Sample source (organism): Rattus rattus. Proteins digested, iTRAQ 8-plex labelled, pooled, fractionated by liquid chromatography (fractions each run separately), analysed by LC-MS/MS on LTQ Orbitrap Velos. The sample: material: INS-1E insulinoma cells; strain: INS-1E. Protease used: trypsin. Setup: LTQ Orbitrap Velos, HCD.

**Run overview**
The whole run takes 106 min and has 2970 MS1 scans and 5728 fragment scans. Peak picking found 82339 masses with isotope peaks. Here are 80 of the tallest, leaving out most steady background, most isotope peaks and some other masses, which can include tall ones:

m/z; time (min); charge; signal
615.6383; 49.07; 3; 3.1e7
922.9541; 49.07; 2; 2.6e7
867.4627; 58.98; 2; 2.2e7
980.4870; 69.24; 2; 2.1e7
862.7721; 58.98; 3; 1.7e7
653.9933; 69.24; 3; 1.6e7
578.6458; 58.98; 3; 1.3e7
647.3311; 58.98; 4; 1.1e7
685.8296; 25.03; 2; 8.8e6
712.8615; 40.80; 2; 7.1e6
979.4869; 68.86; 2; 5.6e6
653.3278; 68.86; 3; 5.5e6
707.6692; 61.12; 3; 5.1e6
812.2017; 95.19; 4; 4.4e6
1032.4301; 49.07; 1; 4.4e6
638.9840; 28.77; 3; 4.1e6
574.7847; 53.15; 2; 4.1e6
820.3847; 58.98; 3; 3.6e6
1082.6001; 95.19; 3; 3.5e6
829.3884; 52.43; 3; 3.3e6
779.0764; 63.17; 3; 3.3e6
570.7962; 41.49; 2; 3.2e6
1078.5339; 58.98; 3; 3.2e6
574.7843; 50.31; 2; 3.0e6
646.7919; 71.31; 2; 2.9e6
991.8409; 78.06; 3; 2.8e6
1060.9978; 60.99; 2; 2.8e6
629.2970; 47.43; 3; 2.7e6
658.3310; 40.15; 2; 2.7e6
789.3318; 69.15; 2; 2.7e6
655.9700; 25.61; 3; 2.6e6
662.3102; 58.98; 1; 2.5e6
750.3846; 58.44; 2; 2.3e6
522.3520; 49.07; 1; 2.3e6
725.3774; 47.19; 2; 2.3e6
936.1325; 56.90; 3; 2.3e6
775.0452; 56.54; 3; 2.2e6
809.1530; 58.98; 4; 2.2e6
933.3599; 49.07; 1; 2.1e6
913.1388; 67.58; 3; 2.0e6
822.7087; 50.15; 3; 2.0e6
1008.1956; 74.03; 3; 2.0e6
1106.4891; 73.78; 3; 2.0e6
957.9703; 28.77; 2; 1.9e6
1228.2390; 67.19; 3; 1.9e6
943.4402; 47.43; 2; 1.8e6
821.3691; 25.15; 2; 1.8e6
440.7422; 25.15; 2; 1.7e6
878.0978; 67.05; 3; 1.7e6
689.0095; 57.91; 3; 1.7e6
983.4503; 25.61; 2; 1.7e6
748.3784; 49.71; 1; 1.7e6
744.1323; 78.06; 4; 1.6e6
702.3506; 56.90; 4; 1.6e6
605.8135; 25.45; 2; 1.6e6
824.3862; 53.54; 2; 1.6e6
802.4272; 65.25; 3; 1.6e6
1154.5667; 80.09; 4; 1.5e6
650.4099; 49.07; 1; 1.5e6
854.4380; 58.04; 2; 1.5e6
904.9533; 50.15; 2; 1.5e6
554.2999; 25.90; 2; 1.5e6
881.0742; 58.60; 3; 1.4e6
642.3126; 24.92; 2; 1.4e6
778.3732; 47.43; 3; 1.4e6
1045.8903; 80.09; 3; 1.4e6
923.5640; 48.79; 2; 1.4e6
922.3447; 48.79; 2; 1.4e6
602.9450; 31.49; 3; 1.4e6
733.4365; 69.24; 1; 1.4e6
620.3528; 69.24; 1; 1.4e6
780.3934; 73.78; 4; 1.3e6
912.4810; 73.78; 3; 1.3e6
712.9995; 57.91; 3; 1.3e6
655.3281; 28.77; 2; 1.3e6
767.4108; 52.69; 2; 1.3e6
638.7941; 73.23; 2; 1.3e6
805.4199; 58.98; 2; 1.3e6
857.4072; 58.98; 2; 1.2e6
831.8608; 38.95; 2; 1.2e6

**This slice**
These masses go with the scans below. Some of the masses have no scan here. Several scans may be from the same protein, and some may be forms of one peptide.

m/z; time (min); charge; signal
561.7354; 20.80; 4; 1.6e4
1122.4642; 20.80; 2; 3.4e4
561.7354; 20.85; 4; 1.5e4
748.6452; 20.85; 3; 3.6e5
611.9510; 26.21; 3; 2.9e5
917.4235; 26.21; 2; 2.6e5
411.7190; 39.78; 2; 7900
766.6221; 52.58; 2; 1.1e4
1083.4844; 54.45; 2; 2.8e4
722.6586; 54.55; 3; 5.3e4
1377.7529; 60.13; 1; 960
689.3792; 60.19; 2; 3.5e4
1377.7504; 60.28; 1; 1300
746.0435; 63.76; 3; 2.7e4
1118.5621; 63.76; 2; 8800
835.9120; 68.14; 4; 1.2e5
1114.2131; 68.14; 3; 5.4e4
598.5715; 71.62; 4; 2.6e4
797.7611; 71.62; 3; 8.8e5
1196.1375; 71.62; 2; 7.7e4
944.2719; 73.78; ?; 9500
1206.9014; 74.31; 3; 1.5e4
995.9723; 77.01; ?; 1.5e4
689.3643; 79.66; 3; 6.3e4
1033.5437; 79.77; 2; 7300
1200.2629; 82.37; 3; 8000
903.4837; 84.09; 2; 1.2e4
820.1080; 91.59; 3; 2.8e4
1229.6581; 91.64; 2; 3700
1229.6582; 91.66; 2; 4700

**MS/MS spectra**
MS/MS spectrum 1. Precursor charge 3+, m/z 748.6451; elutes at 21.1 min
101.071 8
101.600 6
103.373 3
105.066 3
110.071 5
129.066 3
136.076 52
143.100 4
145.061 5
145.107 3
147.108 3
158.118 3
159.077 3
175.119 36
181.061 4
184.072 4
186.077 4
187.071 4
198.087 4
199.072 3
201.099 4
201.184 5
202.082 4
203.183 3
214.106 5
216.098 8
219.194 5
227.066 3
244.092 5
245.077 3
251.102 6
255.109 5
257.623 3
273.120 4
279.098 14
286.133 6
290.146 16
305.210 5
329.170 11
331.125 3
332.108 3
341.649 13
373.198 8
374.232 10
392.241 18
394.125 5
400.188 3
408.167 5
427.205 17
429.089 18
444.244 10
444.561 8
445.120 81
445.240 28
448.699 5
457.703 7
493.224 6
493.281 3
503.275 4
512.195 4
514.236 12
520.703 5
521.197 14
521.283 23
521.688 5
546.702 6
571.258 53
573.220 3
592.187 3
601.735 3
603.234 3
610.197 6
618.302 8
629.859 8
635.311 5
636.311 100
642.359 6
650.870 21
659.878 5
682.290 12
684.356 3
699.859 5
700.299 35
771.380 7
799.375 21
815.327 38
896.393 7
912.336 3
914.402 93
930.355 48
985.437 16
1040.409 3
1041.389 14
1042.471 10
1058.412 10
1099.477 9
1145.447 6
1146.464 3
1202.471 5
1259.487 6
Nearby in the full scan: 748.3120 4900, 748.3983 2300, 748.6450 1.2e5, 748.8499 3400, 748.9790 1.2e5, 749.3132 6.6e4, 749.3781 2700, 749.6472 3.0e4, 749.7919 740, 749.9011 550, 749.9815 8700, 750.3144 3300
First choice: [iTRAQ8plex]-SEDYDAGGSQDDEGSHDR
Est. probability: 99%
Other contenders: -
Protein: BTB/POZ domain-containing protein 8 (Btbd8, D4A0X3, Rattus norvegicus)
What each peak is: 101.071 [imm(Q)]; 110.071 [imm(H)]; 129.066 [AG internal]; 136.076 [imm(Y)]; 145.061 [GS internal]; 159.077 [DA-CO internal]; 175.119 [y1]; 184.072 [GGS-H2O internal]; 187.071 [DA internal]; 198.087 [SQ-H2O internal]; 202.082 [GGS internal]; 214.106 [y3^2]; 216.098 [SQ internal]; 227.066 [ED-H2O internal]; 244.092 [QD internal]; 245.077 [ED internal]; 251.102 [DY-CO internal]; 257.623 [y4^2]; 273.120 [y2-NH3]; 279.098 [DY internal]; 286.133 [y5^2]; 290.146 [y2]; 305.210 [tag ion]; 331.125 [SQD internal]; 341.649 [y6-H2O^2]; 392.241 [b1]; 394.125 [DYD internal]; 408.167 [y7^2]; 427.205 [y3]; 503.275 [b2-H2O]; 514.236 [y4]; 520.703 [y9-H2O^2]; 521.197 [y9-NH3^2]; 521.283 [b2]; 571.258 [y5]; 573.220 [y10^2]; 601.735 [y11^2]; 618.302 [b3-H2O]; 636.311 [b3]; 682.290 [y6-H2O]; 700.299 [y6]; 771.380 [a4]; 799.375 [b4]; 815.327 [y7]; 896.393 [b5-H2O]; 912.336 [y8-H2O]; 914.402 [b5]; 930.355 [y8]; 985.437 [b6]; 1040.409 [y9-H2O]; 1041.389 [y9-NH3]; 1042.471 [b7]; 1058.412 [y9]; 1099.477 [b8]; 1145.447 [y10]; 1146.464 [y10 isotope]; 1202.471 [y11]; 1259.487 [y12]

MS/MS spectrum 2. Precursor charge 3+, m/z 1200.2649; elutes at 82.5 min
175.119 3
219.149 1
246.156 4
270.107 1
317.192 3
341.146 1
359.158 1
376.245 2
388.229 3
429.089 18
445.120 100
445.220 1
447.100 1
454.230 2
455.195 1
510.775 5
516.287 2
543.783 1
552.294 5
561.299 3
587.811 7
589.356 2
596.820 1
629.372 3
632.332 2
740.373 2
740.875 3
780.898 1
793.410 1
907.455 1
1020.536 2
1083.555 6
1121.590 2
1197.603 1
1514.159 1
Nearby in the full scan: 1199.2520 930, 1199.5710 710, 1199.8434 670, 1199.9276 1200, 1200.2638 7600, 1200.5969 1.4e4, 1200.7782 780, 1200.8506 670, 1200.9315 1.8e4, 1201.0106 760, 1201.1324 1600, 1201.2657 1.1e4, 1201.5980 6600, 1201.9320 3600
First choice: [iTRAQ8plex]-AGGVGM[Oxidation]NLTAADTVIFVDSDFNPQNDLQAAAR
Est. probability: 90%
Other contenders: -
Protein: Chromodomain helicase DNA binding protein 1-like (Chd1l, A0A8I5ZYW5, Rattus norvegicus)
What each peak is: 175.119 [y1]; 246.156 [y2]; 317.192 [y3]; 376.245 [b1]; 388.229 [y4]; 516.287 [y5]; 589.356 [b4]; 629.372 [y6]; 793.410 [b6]; 907.455 [b7]; 1020.536 [b8]; 1083.555 [y10]; 1121.590 [b9]; 1197.603 [y11]

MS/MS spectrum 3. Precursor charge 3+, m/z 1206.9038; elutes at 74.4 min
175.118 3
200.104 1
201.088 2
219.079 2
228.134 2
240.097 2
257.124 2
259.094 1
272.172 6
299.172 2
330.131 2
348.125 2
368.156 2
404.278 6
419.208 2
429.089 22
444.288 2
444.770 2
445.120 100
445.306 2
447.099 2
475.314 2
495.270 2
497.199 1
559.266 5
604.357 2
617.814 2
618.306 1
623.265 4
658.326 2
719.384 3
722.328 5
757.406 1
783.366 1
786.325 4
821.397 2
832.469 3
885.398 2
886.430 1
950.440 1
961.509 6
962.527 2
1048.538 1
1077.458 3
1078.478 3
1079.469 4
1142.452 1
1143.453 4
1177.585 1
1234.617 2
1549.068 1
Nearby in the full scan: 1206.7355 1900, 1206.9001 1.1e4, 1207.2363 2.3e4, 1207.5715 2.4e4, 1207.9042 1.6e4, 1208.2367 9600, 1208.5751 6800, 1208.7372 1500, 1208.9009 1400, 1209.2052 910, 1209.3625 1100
First choice: [iTRAQ8plex]-VAEDLESEGLM[Oxidation]AEEVQAVQQQEVYGMM[Dioxidation]PR
Est. probability: 45%
Other contenders: [iTRAQ8plex]-VAEDLESEGLM[Oxidation]AEEVQAVQQQEVYGM[Dioxidation]MPR [45%]
These differ only in where the modification sits.
Protein: Spectrin alpha chain, non-erythrocytic 1 (Sptan1, P16086, Rattus norvegicus)
What each peak is under the best match: 175.118 [y1]; 272.172 [y2]; 404.278 [b1]; 475.314 [b2]; 604.357 [b3]; 623.265 [y5]; 719.384 [b4]; 786.325 [y6]; 832.469 [b5]; 885.398 [y7]; 961.509 [b6]; 962.527 [b6 isotope]; 1048.538 [b7]; 1177.585 [b8]; 1234.617 [b9]

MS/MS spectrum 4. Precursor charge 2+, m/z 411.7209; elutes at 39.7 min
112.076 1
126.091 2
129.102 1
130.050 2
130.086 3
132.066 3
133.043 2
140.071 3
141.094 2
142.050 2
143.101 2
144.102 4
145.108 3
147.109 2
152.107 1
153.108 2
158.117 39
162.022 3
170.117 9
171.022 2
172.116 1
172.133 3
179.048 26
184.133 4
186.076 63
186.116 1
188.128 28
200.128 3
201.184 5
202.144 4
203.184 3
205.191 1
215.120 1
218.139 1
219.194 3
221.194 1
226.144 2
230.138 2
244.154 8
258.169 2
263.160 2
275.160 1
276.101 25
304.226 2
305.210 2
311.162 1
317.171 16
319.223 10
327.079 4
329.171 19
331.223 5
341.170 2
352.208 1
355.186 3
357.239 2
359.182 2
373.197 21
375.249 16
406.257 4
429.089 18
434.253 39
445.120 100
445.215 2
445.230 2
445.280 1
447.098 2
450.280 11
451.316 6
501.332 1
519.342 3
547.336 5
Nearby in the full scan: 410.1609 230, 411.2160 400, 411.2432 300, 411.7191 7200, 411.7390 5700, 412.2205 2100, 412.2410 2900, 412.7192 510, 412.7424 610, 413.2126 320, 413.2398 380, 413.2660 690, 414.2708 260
First choice: no reliable match

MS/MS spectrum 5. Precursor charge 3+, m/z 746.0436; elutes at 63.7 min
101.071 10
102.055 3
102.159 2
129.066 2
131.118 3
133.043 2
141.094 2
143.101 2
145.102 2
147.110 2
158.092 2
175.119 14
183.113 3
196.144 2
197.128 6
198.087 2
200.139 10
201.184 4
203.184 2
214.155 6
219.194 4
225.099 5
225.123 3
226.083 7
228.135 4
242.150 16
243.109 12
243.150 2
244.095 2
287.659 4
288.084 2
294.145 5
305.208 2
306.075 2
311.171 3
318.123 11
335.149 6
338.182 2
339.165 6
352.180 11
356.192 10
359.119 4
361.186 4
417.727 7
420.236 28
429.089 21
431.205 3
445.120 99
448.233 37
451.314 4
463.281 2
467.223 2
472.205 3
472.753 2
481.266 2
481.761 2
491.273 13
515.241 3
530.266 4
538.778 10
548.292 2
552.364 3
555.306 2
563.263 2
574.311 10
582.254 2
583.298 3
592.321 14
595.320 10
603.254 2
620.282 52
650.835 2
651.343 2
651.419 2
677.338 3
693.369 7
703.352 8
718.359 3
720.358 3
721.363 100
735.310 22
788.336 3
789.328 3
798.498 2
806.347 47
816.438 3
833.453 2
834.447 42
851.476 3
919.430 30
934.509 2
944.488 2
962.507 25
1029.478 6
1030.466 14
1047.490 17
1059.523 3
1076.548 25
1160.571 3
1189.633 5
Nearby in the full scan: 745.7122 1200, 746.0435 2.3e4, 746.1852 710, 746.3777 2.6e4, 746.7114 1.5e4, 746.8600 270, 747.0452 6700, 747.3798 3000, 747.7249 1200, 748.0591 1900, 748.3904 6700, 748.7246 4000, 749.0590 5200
First choice: [iTRAQ8plex]-DATEIQNIQIADGDIC[Carbamidomethyl]R
Est. probability: 99%
Other contenders: -
Protein: Vacuolar protein sorting-associated protein 26C (Vps26c, A0A8I6A9V7, Rattus norvegicus)
What each peak is: 101.071 [imm(Q)]; 102.055 [imm(E)]; 133.043 [imm(C(cam))]; 158.092 [y1-NH3]; 175.119 [y1]; 200.139 [NI-CO internal]; 214.155 [IQ-CO internal]; 228.135 [NI internal]; 242.150 [IQ internal]; 243.109 [QN internal]; 243.150 [IQ internal isotope]; 244.095 [ADG internal]; 288.084 [DGD internal]; 305.208 [tag ion]; 318.123 [y2-NH3]; 335.149 [y2]; 356.192 [IQN internal]; 359.119 [ADGD internal]; 420.236 [b1]; 431.205 [y3-NH3]; 448.233 [y3]; 463.281 [a2]; 491.273 [b2]; 515.241 [y9-H2O^2]; 563.263 [y4]; 574.311 [b3-H2O]; 592.321 [b3]; 603.254 [y5-NH3]; 620.282 [y5]; 693.369 [a4]; 703.352 [b4-H2O]; 721.363 [b4]; 735.310 [y6]; 788.336 [y7-H2O]; 789.328 [y7-NH3]; 806.347 [y7]; 816.438 [b5-H2O]; 834.447 [b5]; 919.430 [y8]; 934.509 [a6]; 944.488 [b6-H2O]; 962.507 [b6]; 1029.478 [y9-H2O]; 1030.466 [y9-NH3]; 1047.490 [y9]; 1059.523 [b7-NH3]; 1076.548 [b7]; 1160.571 [y10]; 1189.633 [b8]

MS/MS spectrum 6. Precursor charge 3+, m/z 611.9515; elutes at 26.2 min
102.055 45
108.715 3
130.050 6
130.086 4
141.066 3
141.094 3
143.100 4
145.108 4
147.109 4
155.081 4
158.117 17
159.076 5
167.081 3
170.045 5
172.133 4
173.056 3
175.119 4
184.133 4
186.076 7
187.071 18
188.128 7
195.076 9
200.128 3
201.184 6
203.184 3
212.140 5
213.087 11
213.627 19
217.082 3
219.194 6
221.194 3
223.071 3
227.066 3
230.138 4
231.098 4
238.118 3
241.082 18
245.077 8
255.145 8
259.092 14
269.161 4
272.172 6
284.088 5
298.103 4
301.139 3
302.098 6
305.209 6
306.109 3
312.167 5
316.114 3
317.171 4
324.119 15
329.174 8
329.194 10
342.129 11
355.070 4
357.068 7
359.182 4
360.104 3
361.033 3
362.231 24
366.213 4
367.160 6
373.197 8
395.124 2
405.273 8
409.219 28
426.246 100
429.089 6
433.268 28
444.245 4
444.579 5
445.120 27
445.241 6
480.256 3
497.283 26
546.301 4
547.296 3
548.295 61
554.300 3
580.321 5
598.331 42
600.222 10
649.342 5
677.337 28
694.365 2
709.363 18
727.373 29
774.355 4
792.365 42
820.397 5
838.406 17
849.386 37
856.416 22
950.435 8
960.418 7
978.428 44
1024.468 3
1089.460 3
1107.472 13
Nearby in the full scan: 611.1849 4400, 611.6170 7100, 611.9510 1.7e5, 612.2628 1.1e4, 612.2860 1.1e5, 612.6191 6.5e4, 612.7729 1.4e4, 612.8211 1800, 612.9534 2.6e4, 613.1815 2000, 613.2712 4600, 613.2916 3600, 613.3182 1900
First choice: [iTRAQ8plex]-GADEDGEEETAPGPR
Est. probability: 99%
Other contenders: -
Protein: Protein tweety homolog (Ttyh3, A0A0G2K0W3, Rattus norvegicus)
What each peak is: 102.055 [imm(E)]; 155.081 [PG internal]; 159.076 [AD-CO internal]; 173.056 [DG internal]; 175.119 [y1]; 187.071 [AD internal]; 213.087 [ET-H2O internal]; 213.627 [y4^2]; 217.082 [DE-CO internal]; 227.066 [DE-H2O internal]; 231.098 [ET internal]; 241.082 [EE-H2O internal]; 245.077 [DE internal]; 255.145 [y2-NH3]; 259.092 [EE internal]; 272.172 [y2]; 284.088 [EDG-H2O internal]; 298.103 [ADE-H2O internal]; 302.098 [EDG internal]; 305.209 [tag ion]; 312.167 [y3-NH3]; 316.114 [ADE internal]; 329.194 [y3]; 360.104 [DED internal]; 362.231 [b1]; 405.273 [a2]; 409.219 [y4-NH3]; 426.246 [y4]; 433.268 [b2]; 480.256 [y5-NH3]; 497.283 [y5]; 548.295 [b3]; 580.321 [y6-H2O]; 598.331 [y6]; 649.342 [a4]; 677.337 [b4]; 709.363 [y7-H2O]; 727.373 [y7]; 774.355 [b5-H2O]; 792.365 [b5]; 838.406 [y8-H2O]; 849.386 [b6]; 856.416 [y8]; 950.435 [a7]; 960.418 [b7-H2O]; 978.428 [b7]; 1024.468 [y10-H2O]; 1089.460 [b8-H2O]; 1107.472 [b8]

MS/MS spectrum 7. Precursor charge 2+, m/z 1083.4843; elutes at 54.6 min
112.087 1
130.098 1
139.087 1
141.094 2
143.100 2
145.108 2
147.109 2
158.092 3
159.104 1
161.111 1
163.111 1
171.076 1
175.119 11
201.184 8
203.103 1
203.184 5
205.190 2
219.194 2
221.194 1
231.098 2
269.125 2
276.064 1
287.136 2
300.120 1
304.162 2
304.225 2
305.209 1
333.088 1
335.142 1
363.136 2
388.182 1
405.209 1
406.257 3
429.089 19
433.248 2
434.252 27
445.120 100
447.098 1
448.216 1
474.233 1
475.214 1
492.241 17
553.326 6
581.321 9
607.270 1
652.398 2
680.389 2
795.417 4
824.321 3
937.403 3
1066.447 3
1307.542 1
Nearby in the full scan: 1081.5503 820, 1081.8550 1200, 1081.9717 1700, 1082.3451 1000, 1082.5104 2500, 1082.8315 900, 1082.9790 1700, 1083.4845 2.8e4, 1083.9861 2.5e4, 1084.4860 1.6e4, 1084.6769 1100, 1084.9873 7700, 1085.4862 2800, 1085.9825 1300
First choice: [iTRAQ8plex]-EFVDGM[Oxidation]TELGC[Carbamidomethyl]DSTER
Est. probability: 99%
Other contenders: -
Protein: DCN1-like protein (Dcun1d2, A0A0U1RRP2, Rattus norvegicus)
What each peak is: 112.087 [imm(R-NH3)]; 158.092 [y1-NH3]; 175.119 [y1]; 287.136 [y2-NH3]; 304.162 [y2]; 305.209 [tag ion]; 333.088 [GC[Carbamidomethyl]D internal]; 388.182 [y3-NH3]; 405.209 [y3]; 406.257 [a1]; 434.252 [b1]; 474.233 [y4-H2O]; 475.214 [y4-NH3]; 492.241 [y4]; 553.326 [a2]; 581.321 [b2]; 607.270 [y5]; 652.398 [a3]; 680.389 [b3]; 795.417 [b4]; 824.321 [y7]; 937.403 [y8]; 1066.447 [y9]; 1307.542 [y12-CH4SO]

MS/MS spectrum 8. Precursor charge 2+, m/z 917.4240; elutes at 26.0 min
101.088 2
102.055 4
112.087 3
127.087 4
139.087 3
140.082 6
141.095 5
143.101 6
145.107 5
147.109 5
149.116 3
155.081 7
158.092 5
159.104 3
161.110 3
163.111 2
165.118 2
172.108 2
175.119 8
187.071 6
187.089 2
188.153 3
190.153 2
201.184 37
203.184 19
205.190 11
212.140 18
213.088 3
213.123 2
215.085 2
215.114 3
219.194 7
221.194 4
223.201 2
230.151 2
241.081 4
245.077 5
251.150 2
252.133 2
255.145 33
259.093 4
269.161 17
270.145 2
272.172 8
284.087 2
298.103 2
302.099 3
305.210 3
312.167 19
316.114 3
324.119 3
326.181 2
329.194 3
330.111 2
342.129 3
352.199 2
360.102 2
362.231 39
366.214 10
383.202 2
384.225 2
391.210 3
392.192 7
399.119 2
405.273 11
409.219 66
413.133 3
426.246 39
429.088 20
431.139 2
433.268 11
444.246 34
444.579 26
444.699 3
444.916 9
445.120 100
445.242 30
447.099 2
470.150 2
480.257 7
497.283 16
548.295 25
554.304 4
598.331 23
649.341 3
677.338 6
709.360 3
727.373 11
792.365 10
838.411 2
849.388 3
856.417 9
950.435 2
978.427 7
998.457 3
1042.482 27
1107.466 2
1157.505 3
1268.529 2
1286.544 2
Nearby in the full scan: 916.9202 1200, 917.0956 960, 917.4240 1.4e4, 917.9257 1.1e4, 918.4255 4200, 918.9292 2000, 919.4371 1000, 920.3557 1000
The same neutral mass as scan 6, in a different charge state and at about the same time. The peaks in common include that scan's y1, y2, y3, y4, y5, y6, y7 and y8.
First choice: [iTRAQ8plex]-GADEDGEEETAPGPR
Est. probability: 99%
Other contenders: -
Protein: Protein tweety homolog (Ttyh3, A0A0G2K0W3, Rattus norvegicus)
What each peak is: 102.055 [imm(E)]; 112.087 [imm(R-NH3)]; 127.087 [PG-CO internal]; 155.081 [PG internal]; 158.092 [y1-NH3]; 175.119 [y1]; 187.071 [AD internal]; 241.081 [EE-H2O internal]; 245.077 [DE internal]; 252.133 [PGP internal]; 255.145 [y2-NH3]; 259.093 [EE internal]; 270.145 [TAP internal]; 272.172 [y2]; 284.087 [EDG-H2O internal]; 298.103 [ADE-H2O internal]; 302.099 [EDG internal]; 305.210 [tag ion]; 312.167 [y3-NH3]; 316.114 [ADE internal]; 329.194 [y3]; 360.102 [DED internal]; 362.231 [b1]; 405.273 [a2]; 409.219 [y4-NH3]; 426.246 [y4]; 431.139 [ADED internal]; 433.268 [b2]; 480.257 [y5-NH3]; 497.283 [y5]; 548.295 [b3]; 598.331 [y6]; 649.341 [a4]; 677.338 [b4]; 709.360 [y7-H2O]; 727.373 [y7]; 792.365 [b5]; 838.411 [y8-H2O]; 849.388 [b6]; 856.417 [y8]; 950.435 [a7]; 978.427 [b7]; 1042.482 [y10]; 1107.466 [b8]; 1157.505 [y11]; 1268.529 [y12-H2O]; 1286.544 [y12]

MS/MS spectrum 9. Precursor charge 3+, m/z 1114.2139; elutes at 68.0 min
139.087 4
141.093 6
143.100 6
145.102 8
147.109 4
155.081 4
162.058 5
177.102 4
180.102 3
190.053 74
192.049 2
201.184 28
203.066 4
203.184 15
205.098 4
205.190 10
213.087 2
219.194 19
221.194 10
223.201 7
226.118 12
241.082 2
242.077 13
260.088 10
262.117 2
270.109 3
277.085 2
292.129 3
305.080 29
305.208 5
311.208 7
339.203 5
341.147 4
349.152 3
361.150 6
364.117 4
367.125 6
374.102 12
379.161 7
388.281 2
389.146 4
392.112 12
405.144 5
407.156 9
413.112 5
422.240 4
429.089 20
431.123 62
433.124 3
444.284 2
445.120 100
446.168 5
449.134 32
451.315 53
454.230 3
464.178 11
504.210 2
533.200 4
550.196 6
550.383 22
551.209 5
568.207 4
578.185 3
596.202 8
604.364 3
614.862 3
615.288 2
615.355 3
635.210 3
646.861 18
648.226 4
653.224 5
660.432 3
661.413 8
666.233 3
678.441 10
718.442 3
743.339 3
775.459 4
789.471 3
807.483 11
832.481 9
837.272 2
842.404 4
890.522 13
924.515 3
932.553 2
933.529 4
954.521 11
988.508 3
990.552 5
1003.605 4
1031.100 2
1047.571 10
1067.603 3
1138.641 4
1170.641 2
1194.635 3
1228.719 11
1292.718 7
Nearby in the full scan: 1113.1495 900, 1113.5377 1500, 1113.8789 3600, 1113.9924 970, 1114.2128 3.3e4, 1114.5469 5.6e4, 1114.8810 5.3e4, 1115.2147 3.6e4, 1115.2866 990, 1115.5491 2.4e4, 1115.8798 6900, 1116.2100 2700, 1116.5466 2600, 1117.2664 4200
First choice: [Acetyl]-M[Oxidation]DSGFGSDFGGTGGGK[iTRAQ8plex]LDPGAIM[Oxidation]EQVK[iTRAQ8plex]
Est. probability: 99%
Other contenders: -
Protein: Mitochondrial import inner membrane translocase subunit Tim13 (Timm13, P62076, Rattus norvegicus)
What each peak is: 155.081 [PG internal]; 162.058 [a1]; 177.102 [GF-CO internal]; 190.053 [b1]; 203.066 [DS internal]; 205.098 [GF internal]; 213.087 [DP internal]; 226.118 [PGA internal]; 241.082 [b2-CH4SO]; 242.077 [DSG-H2O internal]; 260.088 [DSG internal]; 262.117 [GFG internal]; 270.109 [DPG internal]; 277.085 [a2]; 292.129 [SGF internal]; 305.080 [b2]; 305.208 [tag ion]; 339.203 [PGAI internal]; 341.147 [DPGA internal]; 349.152 [SGFG internal]; 364.117 [a3]; 374.102 [b3-H2O]; 392.112 [b3]; 405.144 [M[Oxidation]EQ internal]; 407.156 [DSGF internal]; 431.123 [b4-H2O]; 449.134 [b4]; 451.315 [y1]; 504.210 [M[Oxidation]EQV internal]; 550.383 [y2]; 568.207 [a5]; 578.185 [b5-H2O]; 596.202 [b5]; 604.364 [GGGK[iTRAQ8plex] internal]; 614.862 [y9-CH4SO^2]; 615.288 [PGAIM[Oxidation]E internal]; 615.355 [y9-CH4SO^2 isotope]; 635.210 [b6-H2O]; 646.861 [y9^2]; 653.224 [b6]; 660.432 [y3-H2O]; 661.413 [y3-NH3]; 678.441 [y3]; 718.442 [GK[iTRAQ8plex]LD internal]; 789.471 [y4-H2O]; 807.483 [y4]; 837.272 [b8-H2O]; 890.522 [y5-CH4SO]; 954.521 [y5]; 1003.605 [y6-CH4SO]; 1067.603 [y6]; 1138.641 [y7]; 1228.719 [y9-CH4SO]; 1292.718 [y9]

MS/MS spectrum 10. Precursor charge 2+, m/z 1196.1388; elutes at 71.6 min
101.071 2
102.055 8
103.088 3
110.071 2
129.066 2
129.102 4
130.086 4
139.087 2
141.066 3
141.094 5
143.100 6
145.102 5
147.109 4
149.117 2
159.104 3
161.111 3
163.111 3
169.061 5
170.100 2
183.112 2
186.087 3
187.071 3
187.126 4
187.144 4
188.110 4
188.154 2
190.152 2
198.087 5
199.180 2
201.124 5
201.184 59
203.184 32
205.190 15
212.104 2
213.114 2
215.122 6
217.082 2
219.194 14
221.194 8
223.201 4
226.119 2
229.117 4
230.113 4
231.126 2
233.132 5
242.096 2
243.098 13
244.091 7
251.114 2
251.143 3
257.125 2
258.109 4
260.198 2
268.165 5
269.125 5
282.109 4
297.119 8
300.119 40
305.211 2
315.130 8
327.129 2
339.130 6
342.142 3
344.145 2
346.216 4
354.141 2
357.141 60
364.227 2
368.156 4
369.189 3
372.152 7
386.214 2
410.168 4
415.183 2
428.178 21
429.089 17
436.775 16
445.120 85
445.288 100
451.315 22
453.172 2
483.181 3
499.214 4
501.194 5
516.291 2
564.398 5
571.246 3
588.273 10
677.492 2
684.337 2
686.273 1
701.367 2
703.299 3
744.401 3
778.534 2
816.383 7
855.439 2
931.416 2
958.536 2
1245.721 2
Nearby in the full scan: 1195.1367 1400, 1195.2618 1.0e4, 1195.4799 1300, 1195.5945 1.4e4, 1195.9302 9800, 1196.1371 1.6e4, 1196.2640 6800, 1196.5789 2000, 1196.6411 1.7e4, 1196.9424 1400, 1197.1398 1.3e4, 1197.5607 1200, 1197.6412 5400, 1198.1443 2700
First choice: [Acetyl]-AEGGAADLDTQRSDIATLLK[iTRAQ8plex]
Est. probability: 90%
Other contenders: -
Protein: Ubiquitin carboxyl-terminal hydrolase 15 (Usp15, Q9R085, Rattus norvegicus)
What each peak is: 101.071 [imm(Q)]; 102.055 [imm(E)]; 186.087 [GGA internal]; 243.098 [b2]; 244.091 [EGG internal]; 257.125 [GGAA internal]; 258.109 [AAD internal]; 282.109 [b3-H2O]; 300.119 [b3]; 305.211 [tag ion]; 315.130 [EGGA internal]; 339.130 [b4-H2O]; 344.145 [DLD internal]; 357.141 [b4]; 386.214 [TQR internal]; 410.168 [b5-H2O]; 415.183 [ADLD internal]; 428.178 [b5]; 451.315 [y1]; 499.214 [b6]; 564.398 [y2]; 677.492 [y3]; 778.534 [y4]

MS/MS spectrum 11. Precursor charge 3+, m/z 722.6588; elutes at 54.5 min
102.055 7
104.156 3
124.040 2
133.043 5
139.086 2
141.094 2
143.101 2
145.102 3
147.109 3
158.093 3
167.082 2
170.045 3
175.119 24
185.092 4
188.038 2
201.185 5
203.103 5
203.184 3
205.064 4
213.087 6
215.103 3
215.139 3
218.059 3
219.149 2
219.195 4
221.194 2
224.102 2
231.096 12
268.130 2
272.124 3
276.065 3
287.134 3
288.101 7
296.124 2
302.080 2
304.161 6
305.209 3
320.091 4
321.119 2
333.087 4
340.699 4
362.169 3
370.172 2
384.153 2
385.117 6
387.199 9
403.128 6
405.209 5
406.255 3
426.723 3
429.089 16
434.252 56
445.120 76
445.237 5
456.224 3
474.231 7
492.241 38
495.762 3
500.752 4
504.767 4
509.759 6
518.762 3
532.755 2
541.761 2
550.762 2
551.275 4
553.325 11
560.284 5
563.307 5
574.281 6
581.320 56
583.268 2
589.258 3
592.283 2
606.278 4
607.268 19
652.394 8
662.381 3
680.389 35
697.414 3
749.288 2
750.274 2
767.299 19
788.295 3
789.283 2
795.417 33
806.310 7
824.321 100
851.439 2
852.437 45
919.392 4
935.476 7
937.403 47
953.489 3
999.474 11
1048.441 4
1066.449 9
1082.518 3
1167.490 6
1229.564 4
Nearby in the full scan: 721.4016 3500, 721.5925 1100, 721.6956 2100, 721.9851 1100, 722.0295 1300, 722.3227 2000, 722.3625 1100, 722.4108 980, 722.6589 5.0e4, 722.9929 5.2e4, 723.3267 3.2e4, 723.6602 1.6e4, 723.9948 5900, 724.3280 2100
The same neutral mass as scan 7, in a different charge state and at about the same time. Recurring here: scan 7's y1, y2, y3, y4, y5, y7, y8 and y9.
First choice: [iTRAQ8plex]-EFVDGM[Oxidation]TELGC[Carbamidomethyl]DSTER
Est. probability: 99%
Other contenders: -
Protein: DCN1-like protein (Dcun1d2, A0A0U1RRP2, Rattus norvegicus)
What each peak is: 102.055 [imm(E)]; 133.043 [imm(C(cam))]; 158.093 [y1-NH3]; 175.119 [y1]; 203.103 [TE-CO internal]; 205.064 [GM[Oxidation] internal]; 213.087 [TE-H2O internal]; 215.103 [VD internal]; 218.059 [GC[Carbamidomethyl] internal]; 231.096 [TE internal]; 272.124 [VDG internal]; 276.065 [C[Carbamidomethyl]D internal]; 287.134 [y2-NH3]; 304.161 [y2]; 305.209 [tag ion]; 320.091 [DGM[Oxidation] internal]; 333.087 [GC[Carbamidomethyl]D internal]; 362.169 [FVD internal]; 384.153 [y6^2]; 387.199 [y3-H2O]; 405.209 [y3]; 406.255 [a1]; 434.252 [b1]; 474.231 [y4-H2O]; 492.241 [y4]; 553.325 [a2]; 563.307 [b2-H2O]; 581.320 [b2]; 589.258 [y5-H2O]; 607.268 [y5]; 652.394 [a3]; 662.381 [b3-H2O]; 680.389 [b3]; 749.288 [y6-H2O]; 750.274 [y6-NH3]; 767.299 [y6]; 795.417 [b4]; 806.310 [y7-H2O]; 824.321 [y7]; 852.437 [b5]; 919.392 [y8-H2O]; 935.476 [b6-CH4SO]; 937.403 [y8]; 999.474 [b6]; 1048.441 [y9-H2O]; 1066.449 [y9]; 1082.518 [b7-H2O]; 1167.490 [y10]; 1229.564 [b8]

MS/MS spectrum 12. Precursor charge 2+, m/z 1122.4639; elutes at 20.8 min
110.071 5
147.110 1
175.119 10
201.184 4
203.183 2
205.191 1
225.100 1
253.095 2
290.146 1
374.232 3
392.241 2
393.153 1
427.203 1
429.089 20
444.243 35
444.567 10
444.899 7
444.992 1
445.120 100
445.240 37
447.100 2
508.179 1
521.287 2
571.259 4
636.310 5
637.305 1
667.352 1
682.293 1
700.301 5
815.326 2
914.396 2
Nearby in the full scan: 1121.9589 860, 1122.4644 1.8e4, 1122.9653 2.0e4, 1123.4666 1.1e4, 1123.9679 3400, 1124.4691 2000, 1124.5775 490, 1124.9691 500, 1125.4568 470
The same neutral mass as scan 1, at another charge and at about the same time. The peaks in common include scan 1's b3, b5, y1, y2, y3, y5, y6 and y7.
First choice: [iTRAQ8plex]-SEDYDAGGSQDDEGSHDR
Est. probability: 90%
Other contenders: -
Protein: BTB/POZ domain-containing protein 8 (Btbd8, D4A0X3, Rattus norvegicus)
What each peak is: 110.071 [imm(H)]; 175.119 [y1]; 290.146 [y2]; 392.241 [b1]; 427.203 [y3]; 521.287 [b2]; 571.259 [y5]; 636.310 [b3]; 637.305 [b3 isotope]; 682.293 [y6-H2O]; 700.301 [y6]; 815.326 [y7]; 914.396 [b5]

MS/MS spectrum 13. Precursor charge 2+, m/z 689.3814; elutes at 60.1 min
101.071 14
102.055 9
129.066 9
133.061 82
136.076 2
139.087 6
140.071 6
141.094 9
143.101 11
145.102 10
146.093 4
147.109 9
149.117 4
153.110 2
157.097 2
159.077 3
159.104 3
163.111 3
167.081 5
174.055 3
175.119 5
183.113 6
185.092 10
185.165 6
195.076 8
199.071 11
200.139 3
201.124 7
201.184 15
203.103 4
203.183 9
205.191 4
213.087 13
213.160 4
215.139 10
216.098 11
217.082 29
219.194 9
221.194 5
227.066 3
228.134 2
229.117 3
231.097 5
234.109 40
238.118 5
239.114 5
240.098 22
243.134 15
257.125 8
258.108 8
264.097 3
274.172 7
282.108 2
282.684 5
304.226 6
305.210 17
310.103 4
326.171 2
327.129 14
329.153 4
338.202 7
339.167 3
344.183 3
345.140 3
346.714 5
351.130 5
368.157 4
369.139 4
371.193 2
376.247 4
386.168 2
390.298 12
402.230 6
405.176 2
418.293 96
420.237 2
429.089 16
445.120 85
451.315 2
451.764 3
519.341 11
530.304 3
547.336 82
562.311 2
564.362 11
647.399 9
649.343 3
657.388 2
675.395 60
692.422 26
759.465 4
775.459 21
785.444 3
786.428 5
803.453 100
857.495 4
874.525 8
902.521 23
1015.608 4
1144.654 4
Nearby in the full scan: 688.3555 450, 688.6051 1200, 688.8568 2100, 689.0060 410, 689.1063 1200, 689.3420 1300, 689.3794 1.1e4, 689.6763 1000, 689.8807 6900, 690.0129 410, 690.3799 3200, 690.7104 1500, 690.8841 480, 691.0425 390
First choice: [iTRAQ8plex]-LEQQVLETN
Est. probability: 99%
Other contenders: -
Protein: Glutaredoxin-like protein (C18h5orf63, A0ABK0L350, Rattus norvegicus)
What each peak is: 101.071 [imm(Q)]; 102.055 [imm(E)]; 133.061 [y1]; 185.165 [VL-CO internal]; 200.139 [QV-CO internal]; 203.103 [ET-CO internal]; 213.087 [ET-H2O internal]; 213.160 [VL internal]; 215.139 [LE-CO internal]; 216.098 [y2-H2O]; 217.082 [y2-NH3]; 228.134 [QV internal]; 231.097 [ET internal]; 234.109 [y2]; 240.098 [EQ-H2O internal]; 243.134 [LE internal]; 257.125 [QQ internal]; 258.108 [EQ internal]; 305.210 [tag ion]; 326.171 [LET-H2O internal]; 344.183 [LET internal]; 345.140 [y3-H2O]; 368.157 [EQQ-H2O internal]; 386.168 [EQQ internal]; 390.298 [a1]; 418.293 [b1]; 519.341 [a2]; 547.336 [b2]; 647.399 [a3]; 657.388 [b3-H2O]; 675.395 [b3]; 775.459 [a4]; 785.444 [b4-H2O]; 786.428 [b4-NH3]; 803.453 [b4]; 874.525 [a5]; 902.521 [b5]; 1015.608 [b6]; 1144.654 [b7]

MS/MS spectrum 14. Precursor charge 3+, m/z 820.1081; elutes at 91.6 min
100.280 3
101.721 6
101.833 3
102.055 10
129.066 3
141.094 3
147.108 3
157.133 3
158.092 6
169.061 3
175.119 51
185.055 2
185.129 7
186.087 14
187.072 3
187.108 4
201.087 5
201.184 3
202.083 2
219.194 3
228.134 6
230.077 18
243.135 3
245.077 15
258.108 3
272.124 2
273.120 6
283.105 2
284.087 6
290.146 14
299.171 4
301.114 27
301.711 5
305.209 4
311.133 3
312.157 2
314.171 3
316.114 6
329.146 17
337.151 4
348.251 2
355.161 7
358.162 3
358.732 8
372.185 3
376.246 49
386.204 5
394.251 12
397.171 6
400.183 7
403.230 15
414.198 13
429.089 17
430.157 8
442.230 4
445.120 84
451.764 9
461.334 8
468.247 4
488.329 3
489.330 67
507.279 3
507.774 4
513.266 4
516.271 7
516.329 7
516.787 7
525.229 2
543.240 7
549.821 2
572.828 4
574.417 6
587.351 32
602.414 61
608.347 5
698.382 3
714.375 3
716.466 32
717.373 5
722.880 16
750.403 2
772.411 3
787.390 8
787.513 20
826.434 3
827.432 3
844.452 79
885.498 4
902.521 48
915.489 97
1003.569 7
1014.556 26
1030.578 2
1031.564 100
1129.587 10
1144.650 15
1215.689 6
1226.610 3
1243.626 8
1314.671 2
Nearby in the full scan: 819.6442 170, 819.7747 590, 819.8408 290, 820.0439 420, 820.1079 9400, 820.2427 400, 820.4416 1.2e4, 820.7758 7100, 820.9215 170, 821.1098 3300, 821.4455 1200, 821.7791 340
First choice: [iTRAQ8plex]-ALINADELANDVAGAEALLDR
Est. probability: 99%
Other contenders: -
Protein: Spectrin alpha chain, non-erythrocytic 1 (Sptan1, P16086, Rattus norvegicus)
What each peak is: 102.055 [imm(E)]; 129.066 [AG internal]; 157.133 [LA-CO internal]; 158.092 [y1-NH3]; 175.119 [y1]; 185.129 [LA internal]; 186.087 [NA internal]; 187.072 [AD internal]; 201.087 [AE internal]; 202.083 [ND-CO internal]; 228.134 [IN internal]; 230.077 [ND internal]; 243.135 [EL internal]; 245.077 [DE internal]; 258.108 [GAE internal]; 272.124 [AEA internal]; 273.120 [y2-NH3]; 290.146 [y2]; 299.171 [INA internal]; 301.114 [NAD internal]; 305.209 [tag ion]; 314.171 [ELA internal]; 316.114 [ADE internal]; 329.146 [NDV internal]; 348.251 [a1]; 358.162 [DEL internal]; 376.246 [b1]; 386.204 [y3-NH3]; 400.183 [ANDV internal]; 403.230 [y3]; 414.198 [INAD internal]; 430.157 [NADE internal]; 461.334 [a2]; 489.330 [b2]; 507.774 [y10^2]; 574.417 [a3]; 587.351 [y5]; 602.414 [b3]; 698.382 [y6-H2O]; 714.375 [y14^2]; 716.466 [b4]; 826.434 [y8-H2O]; 827.432 [y8-NH3]; 844.452 [y8]; 885.498 [b6-NH3]; 902.521 [b6]; 915.489 [y9]; 1003.569 [a7]; 1014.556 [y10]; 1031.564 [b7]; 1129.587 [y11]; 1144.650 [b8]; 1215.689 [b9]; 1226.610 [y12-NH3]; 1243.626 [y12]; 1314.671 [y13]

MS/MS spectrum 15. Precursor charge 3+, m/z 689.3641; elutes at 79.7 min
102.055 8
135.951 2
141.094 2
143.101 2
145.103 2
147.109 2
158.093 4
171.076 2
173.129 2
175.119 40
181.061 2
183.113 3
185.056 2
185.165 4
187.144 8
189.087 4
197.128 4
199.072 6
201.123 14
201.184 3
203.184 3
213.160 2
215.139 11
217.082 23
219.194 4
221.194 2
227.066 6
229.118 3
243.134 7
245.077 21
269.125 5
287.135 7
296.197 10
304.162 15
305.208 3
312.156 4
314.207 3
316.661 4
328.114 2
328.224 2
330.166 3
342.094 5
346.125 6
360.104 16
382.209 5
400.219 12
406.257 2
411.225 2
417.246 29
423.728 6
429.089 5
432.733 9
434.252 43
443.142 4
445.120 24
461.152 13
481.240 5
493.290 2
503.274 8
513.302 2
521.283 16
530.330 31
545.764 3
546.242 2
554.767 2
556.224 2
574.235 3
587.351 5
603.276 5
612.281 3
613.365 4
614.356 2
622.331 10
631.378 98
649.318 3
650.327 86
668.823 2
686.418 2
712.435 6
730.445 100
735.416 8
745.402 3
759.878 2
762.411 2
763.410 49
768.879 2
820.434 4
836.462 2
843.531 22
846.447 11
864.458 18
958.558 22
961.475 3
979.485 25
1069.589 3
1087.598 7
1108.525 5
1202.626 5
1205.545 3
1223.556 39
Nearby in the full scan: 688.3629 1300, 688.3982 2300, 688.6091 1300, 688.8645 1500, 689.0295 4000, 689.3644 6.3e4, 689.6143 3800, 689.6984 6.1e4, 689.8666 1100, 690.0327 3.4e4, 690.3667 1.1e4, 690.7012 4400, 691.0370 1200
First choice: [iTRAQ8plex]-ESELTDEDIVTILER
Est. probability: 99%
Other contenders: -
Protein: SWI/SNF related, matrix associated, actin dependent regulator of chromatin, subfamily a, member 1 (Smarca1, A0A8I5YCJ3, Rattus norvegicus)
What each peak is: 102.055 [imm(E)]; 158.093 [y1-NH3]; 173.129 [VT-CO internal]; 175.119 [y1]; 183.113 [VT-H2O internal]; 185.165 [IV-CO internal]; 187.144 [LT-CO internal]; 189.087 [SE-CO internal]; 197.128 [LT-H2O internal]; 199.072 [SE-H2O internal]; 201.123 [VT internal]; 213.160 [IV internal]; 215.139 [LT internal]; 217.082 [SE internal]; 227.066 [DE-H2O internal]; 229.118 [DI internal]; 243.134 [EL internal]; 245.077 [DE internal]; 287.135 [y2-NH3]; 296.197 [IVT-H2O internal]; 304.162 [y2]; 305.208 [tag ion]; 312.156 [SEL-H2O internal]; 314.207 [IVT internal]; 328.114 [TDE-H2O internal]; 328.224 [TIL internal]; 330.166 [SEL internal]; 342.094 [DED-H2O internal]; 346.125 [TDE internal]; 360.104 [DED internal]; 400.219 [y3-NH3]; 406.257 [a1]; 417.246 [y3]; 434.252 [b1]; 461.152 [TDED internal]; 493.290 [a2]; 503.274 [b2-H2O]; 513.302 [y4-NH3]; 521.283 [b2]; 530.330 [y4]; 613.365 [y5-H2O]; 614.356 [y5-NH3]; 622.331 [a3]; 631.378 [y5]; 650.327 [b3]; 712.435 [y6-H2O]; 730.445 [y6]; 735.416 [a4]; 745.402 [b4-H2O]; 763.410 [b4]; 836.462 [a5]; 843.531 [y7]; 846.447 [b5-H2O]; 864.458 [b5]; 958.558 [y8]; 961.475 [b6-H2O]; 979.485 [b6]; 1069.589 [y9-H2O]; 1087.598 [y9]; 1108.525 [b7]; 1202.626 [y10]; 1205.545 [b8-H2O]; 1223.556 [b8]

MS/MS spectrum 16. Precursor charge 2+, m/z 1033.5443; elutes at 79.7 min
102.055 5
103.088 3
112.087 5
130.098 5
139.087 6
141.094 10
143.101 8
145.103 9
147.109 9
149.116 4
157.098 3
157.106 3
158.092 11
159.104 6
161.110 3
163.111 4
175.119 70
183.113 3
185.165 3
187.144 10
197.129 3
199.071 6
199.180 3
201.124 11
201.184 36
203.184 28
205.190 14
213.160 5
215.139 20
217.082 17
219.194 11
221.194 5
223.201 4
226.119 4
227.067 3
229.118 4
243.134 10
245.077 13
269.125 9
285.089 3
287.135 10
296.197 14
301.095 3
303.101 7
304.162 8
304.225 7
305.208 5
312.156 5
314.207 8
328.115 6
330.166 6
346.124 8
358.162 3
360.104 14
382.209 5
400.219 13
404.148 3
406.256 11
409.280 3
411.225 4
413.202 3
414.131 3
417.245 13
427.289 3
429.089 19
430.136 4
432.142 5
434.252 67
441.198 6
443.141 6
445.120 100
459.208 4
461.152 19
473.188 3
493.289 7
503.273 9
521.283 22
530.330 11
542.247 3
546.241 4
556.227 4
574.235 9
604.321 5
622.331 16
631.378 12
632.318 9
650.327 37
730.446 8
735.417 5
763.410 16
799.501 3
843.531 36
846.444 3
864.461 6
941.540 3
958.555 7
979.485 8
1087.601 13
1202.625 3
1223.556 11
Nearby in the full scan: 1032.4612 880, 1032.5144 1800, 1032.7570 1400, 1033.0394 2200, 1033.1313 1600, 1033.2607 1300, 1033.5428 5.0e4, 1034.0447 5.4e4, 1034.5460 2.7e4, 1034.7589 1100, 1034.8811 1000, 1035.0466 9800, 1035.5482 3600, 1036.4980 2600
Same neutral mass as scan 15, at another charge and at about the same time. The peaks in common include that scan's y3, y4, y5, y6, y7, y8, y9 and y10.
First choice: [iTRAQ8plex]-ESELTDEDIVTILER
Est. probability: 99%
Other contenders: -
Protein: SWI/SNF related, matrix associated, actin dependent regulator of chromatin, subfamily a, member 1 (Smarca1, A0A8I5YCJ3, Rattus norvegicus)
What each peak is: 102.055 [imm(E)]; 112.087 [imm(R-NH3)]; 157.106 [y1-H2O]; 158.092 [y1-NH3]; 175.119 [y1]; 183.113 [VT-H2O internal]; 185.165 [IV-CO internal]; 187.144 [LT-CO internal]; 197.129 [LT-H2O internal]; 199.071 [SE-H2O internal]; 201.124 [VT internal]; 213.160 [IV internal]; 215.139 [LT internal]; 217.082 [SE internal]; 227.067 [DE-H2O internal]; 229.118 [DI internal]; 243.134 [EL internal]; 245.077 [DE internal]; 287.135 [y2-NH3]; 296.197 [IVT-H2O internal]; 304.162 [y2]; 305.208 [tag ion]; 312.156 [SEL-H2O internal]; 314.207 [IVT internal]; 328.115 [TDE-H2O internal]; 330.166 [SEL internal]; 346.124 [TDE internal]; 358.162 [EDI internal]; 360.104 [DED internal]; 400.219 [y3-NH3]; 406.256 [a1]; 417.245 [y3]; 427.289 [IVTI internal]; 434.252 [b1]; 459.208 [ELTD internal]; 461.152 [TDED internal]; 473.188 [DEDI internal]; 493.289 [a2]; 503.273 [b2-H2O]; 521.283 [b2]; 530.330 [y4]; 622.331 [a3]; 631.378 [y5]; 632.318 [b3-H2O]; 650.327 [b3]; 730.446 [y6]; 735.417 [a4]; 763.410 [b4]; 843.531 [y7]; 846.444 [b5-H2O]; 864.461 [b5]; 958.555 [y8]; 979.485 [b6]; 1087.601 [y9]; 1202.625 [y10]; 1223.556 [b8]

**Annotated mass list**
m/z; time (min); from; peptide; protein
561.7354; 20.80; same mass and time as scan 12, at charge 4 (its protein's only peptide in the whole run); [iTRAQ8plex]-SEDYDAGGSQDDEGSHDR; Btbd8 (rests on one peptide)
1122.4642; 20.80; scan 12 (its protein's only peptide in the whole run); [iTRAQ8plex]-SEDYDAGGSQDDEGSHDR; Btbd8 (rests on one peptide)
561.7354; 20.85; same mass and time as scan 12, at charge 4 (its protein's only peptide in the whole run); [iTRAQ8plex]-SEDYDAGGSQDDEGSHDR; Btbd8 (rests on one peptide)
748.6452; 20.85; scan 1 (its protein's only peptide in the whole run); [iTRAQ8plex]-SEDYDAGGSQDDEGSHDR; Btbd8 (rests on one peptide)
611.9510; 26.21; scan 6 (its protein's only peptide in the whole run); [iTRAQ8plex]-GADEDGEEETAPGPR; Ttyh3 (rests on one peptide)
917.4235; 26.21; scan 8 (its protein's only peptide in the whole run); [iTRAQ8plex]-GADEDGEEETAPGPR; Ttyh3 (rests on one peptide)
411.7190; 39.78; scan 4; unknown; -
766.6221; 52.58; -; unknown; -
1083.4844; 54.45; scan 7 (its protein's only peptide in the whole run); [iTRAQ8plex]-EFVDGM[Oxidation]TELGC[Carbamidomethyl]DSTER; Dcun1d2 (rests on one peptide)
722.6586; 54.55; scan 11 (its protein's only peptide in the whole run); [iTRAQ8plex]-EFVDGM[Oxidation]TELGC[Carbamidomethyl]DSTER; Dcun1d2 (rests on one peptide)
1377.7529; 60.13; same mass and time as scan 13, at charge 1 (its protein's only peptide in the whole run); [iTRAQ8plex]-LEQQVLETN; C18h5orf63 (rests on one peptide)
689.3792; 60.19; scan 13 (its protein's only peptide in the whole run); [iTRAQ8plex]-LEQQVLETN; C18h5orf63 (rests on one peptide)
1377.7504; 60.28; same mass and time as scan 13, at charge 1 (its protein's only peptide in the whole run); [iTRAQ8plex]-LEQQVLETN; C18h5orf63 (rests on one peptide)
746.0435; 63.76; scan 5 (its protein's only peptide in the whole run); [iTRAQ8plex]-DATEIQNIQIADGDIC[Carbamidomethyl]R; Vps26c (rests on one peptide)
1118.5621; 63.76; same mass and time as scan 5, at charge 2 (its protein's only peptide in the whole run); [iTRAQ8plex]-DATEIQNIQIADGDIC[Carbamidomethyl]R; Vps26c (rests on one peptide)
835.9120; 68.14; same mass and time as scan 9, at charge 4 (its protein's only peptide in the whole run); [Acetyl]-M[Oxidation]DSGFGSDFGGTGGGK[iTRAQ8plex]LDPGAIM[Oxidation]EQVK[iTRAQ8plex]; Timm13 (rests on one peptide)
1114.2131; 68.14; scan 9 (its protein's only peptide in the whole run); [Acetyl]-M[Oxidation]DSGFGSDFGGTGGGK[iTRAQ8plex]LDPGAIM[Oxidation]EQVK[iTRAQ8plex]; Timm13 (rests on one peptide)
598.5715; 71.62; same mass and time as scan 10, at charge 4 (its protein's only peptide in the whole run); [Acetyl]-AEGGAADLDTQRSDIATLLK[iTRAQ8plex]; Usp15 (rests on one peptide)
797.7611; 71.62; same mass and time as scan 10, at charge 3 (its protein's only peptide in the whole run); [Acetyl]-AEGGAADLDTQRSDIATLLK[iTRAQ8plex]; Usp15 (rests on one peptide)
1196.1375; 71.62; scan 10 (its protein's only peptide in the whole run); [Acetyl]-AEGGAADLDTQRSDIATLLK[iTRAQ8plex]; Usp15 (rests on one peptide)
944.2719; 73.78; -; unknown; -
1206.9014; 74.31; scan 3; [iTRAQ8plex]-VAEDLESEGLM[Oxidation]AEEVQAVQQQEVYGMM[Dioxidation]PR (site uncertain); Sptan1
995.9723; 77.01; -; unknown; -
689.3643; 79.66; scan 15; [iTRAQ8plex]-ESELTDEDIVTILER; Smarca1
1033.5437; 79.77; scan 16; [iTRAQ8plex]-ESELTDEDIVTILER; Smarca1
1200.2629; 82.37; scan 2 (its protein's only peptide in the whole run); [iTRAQ8plex]-AGGVGM[Oxidation]NLTAADTVIFVDSDFNPQNDLQAAAR; Chd1l (rests on one peptide)
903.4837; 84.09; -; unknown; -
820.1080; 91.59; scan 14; [iTRAQ8plex]-ALINADELANDVAGAEALLDR; Sptan1
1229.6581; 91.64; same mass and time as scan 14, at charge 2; [iTRAQ8plex]-ALINADELANDVAGAEALLDR; Sptan1
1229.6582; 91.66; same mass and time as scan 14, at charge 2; [iTRAQ8plex]-ALINADELANDVAGAEALLDR; Sptan1

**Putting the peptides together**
- Scans 3 and 14: 2 peptides of Spectrin alpha chain, non-erythrocytic 1 (Sptan1, P16086, Rattus norvegicus). These scans cover residues 382-402 and 1153-1181 of its 2472 residues.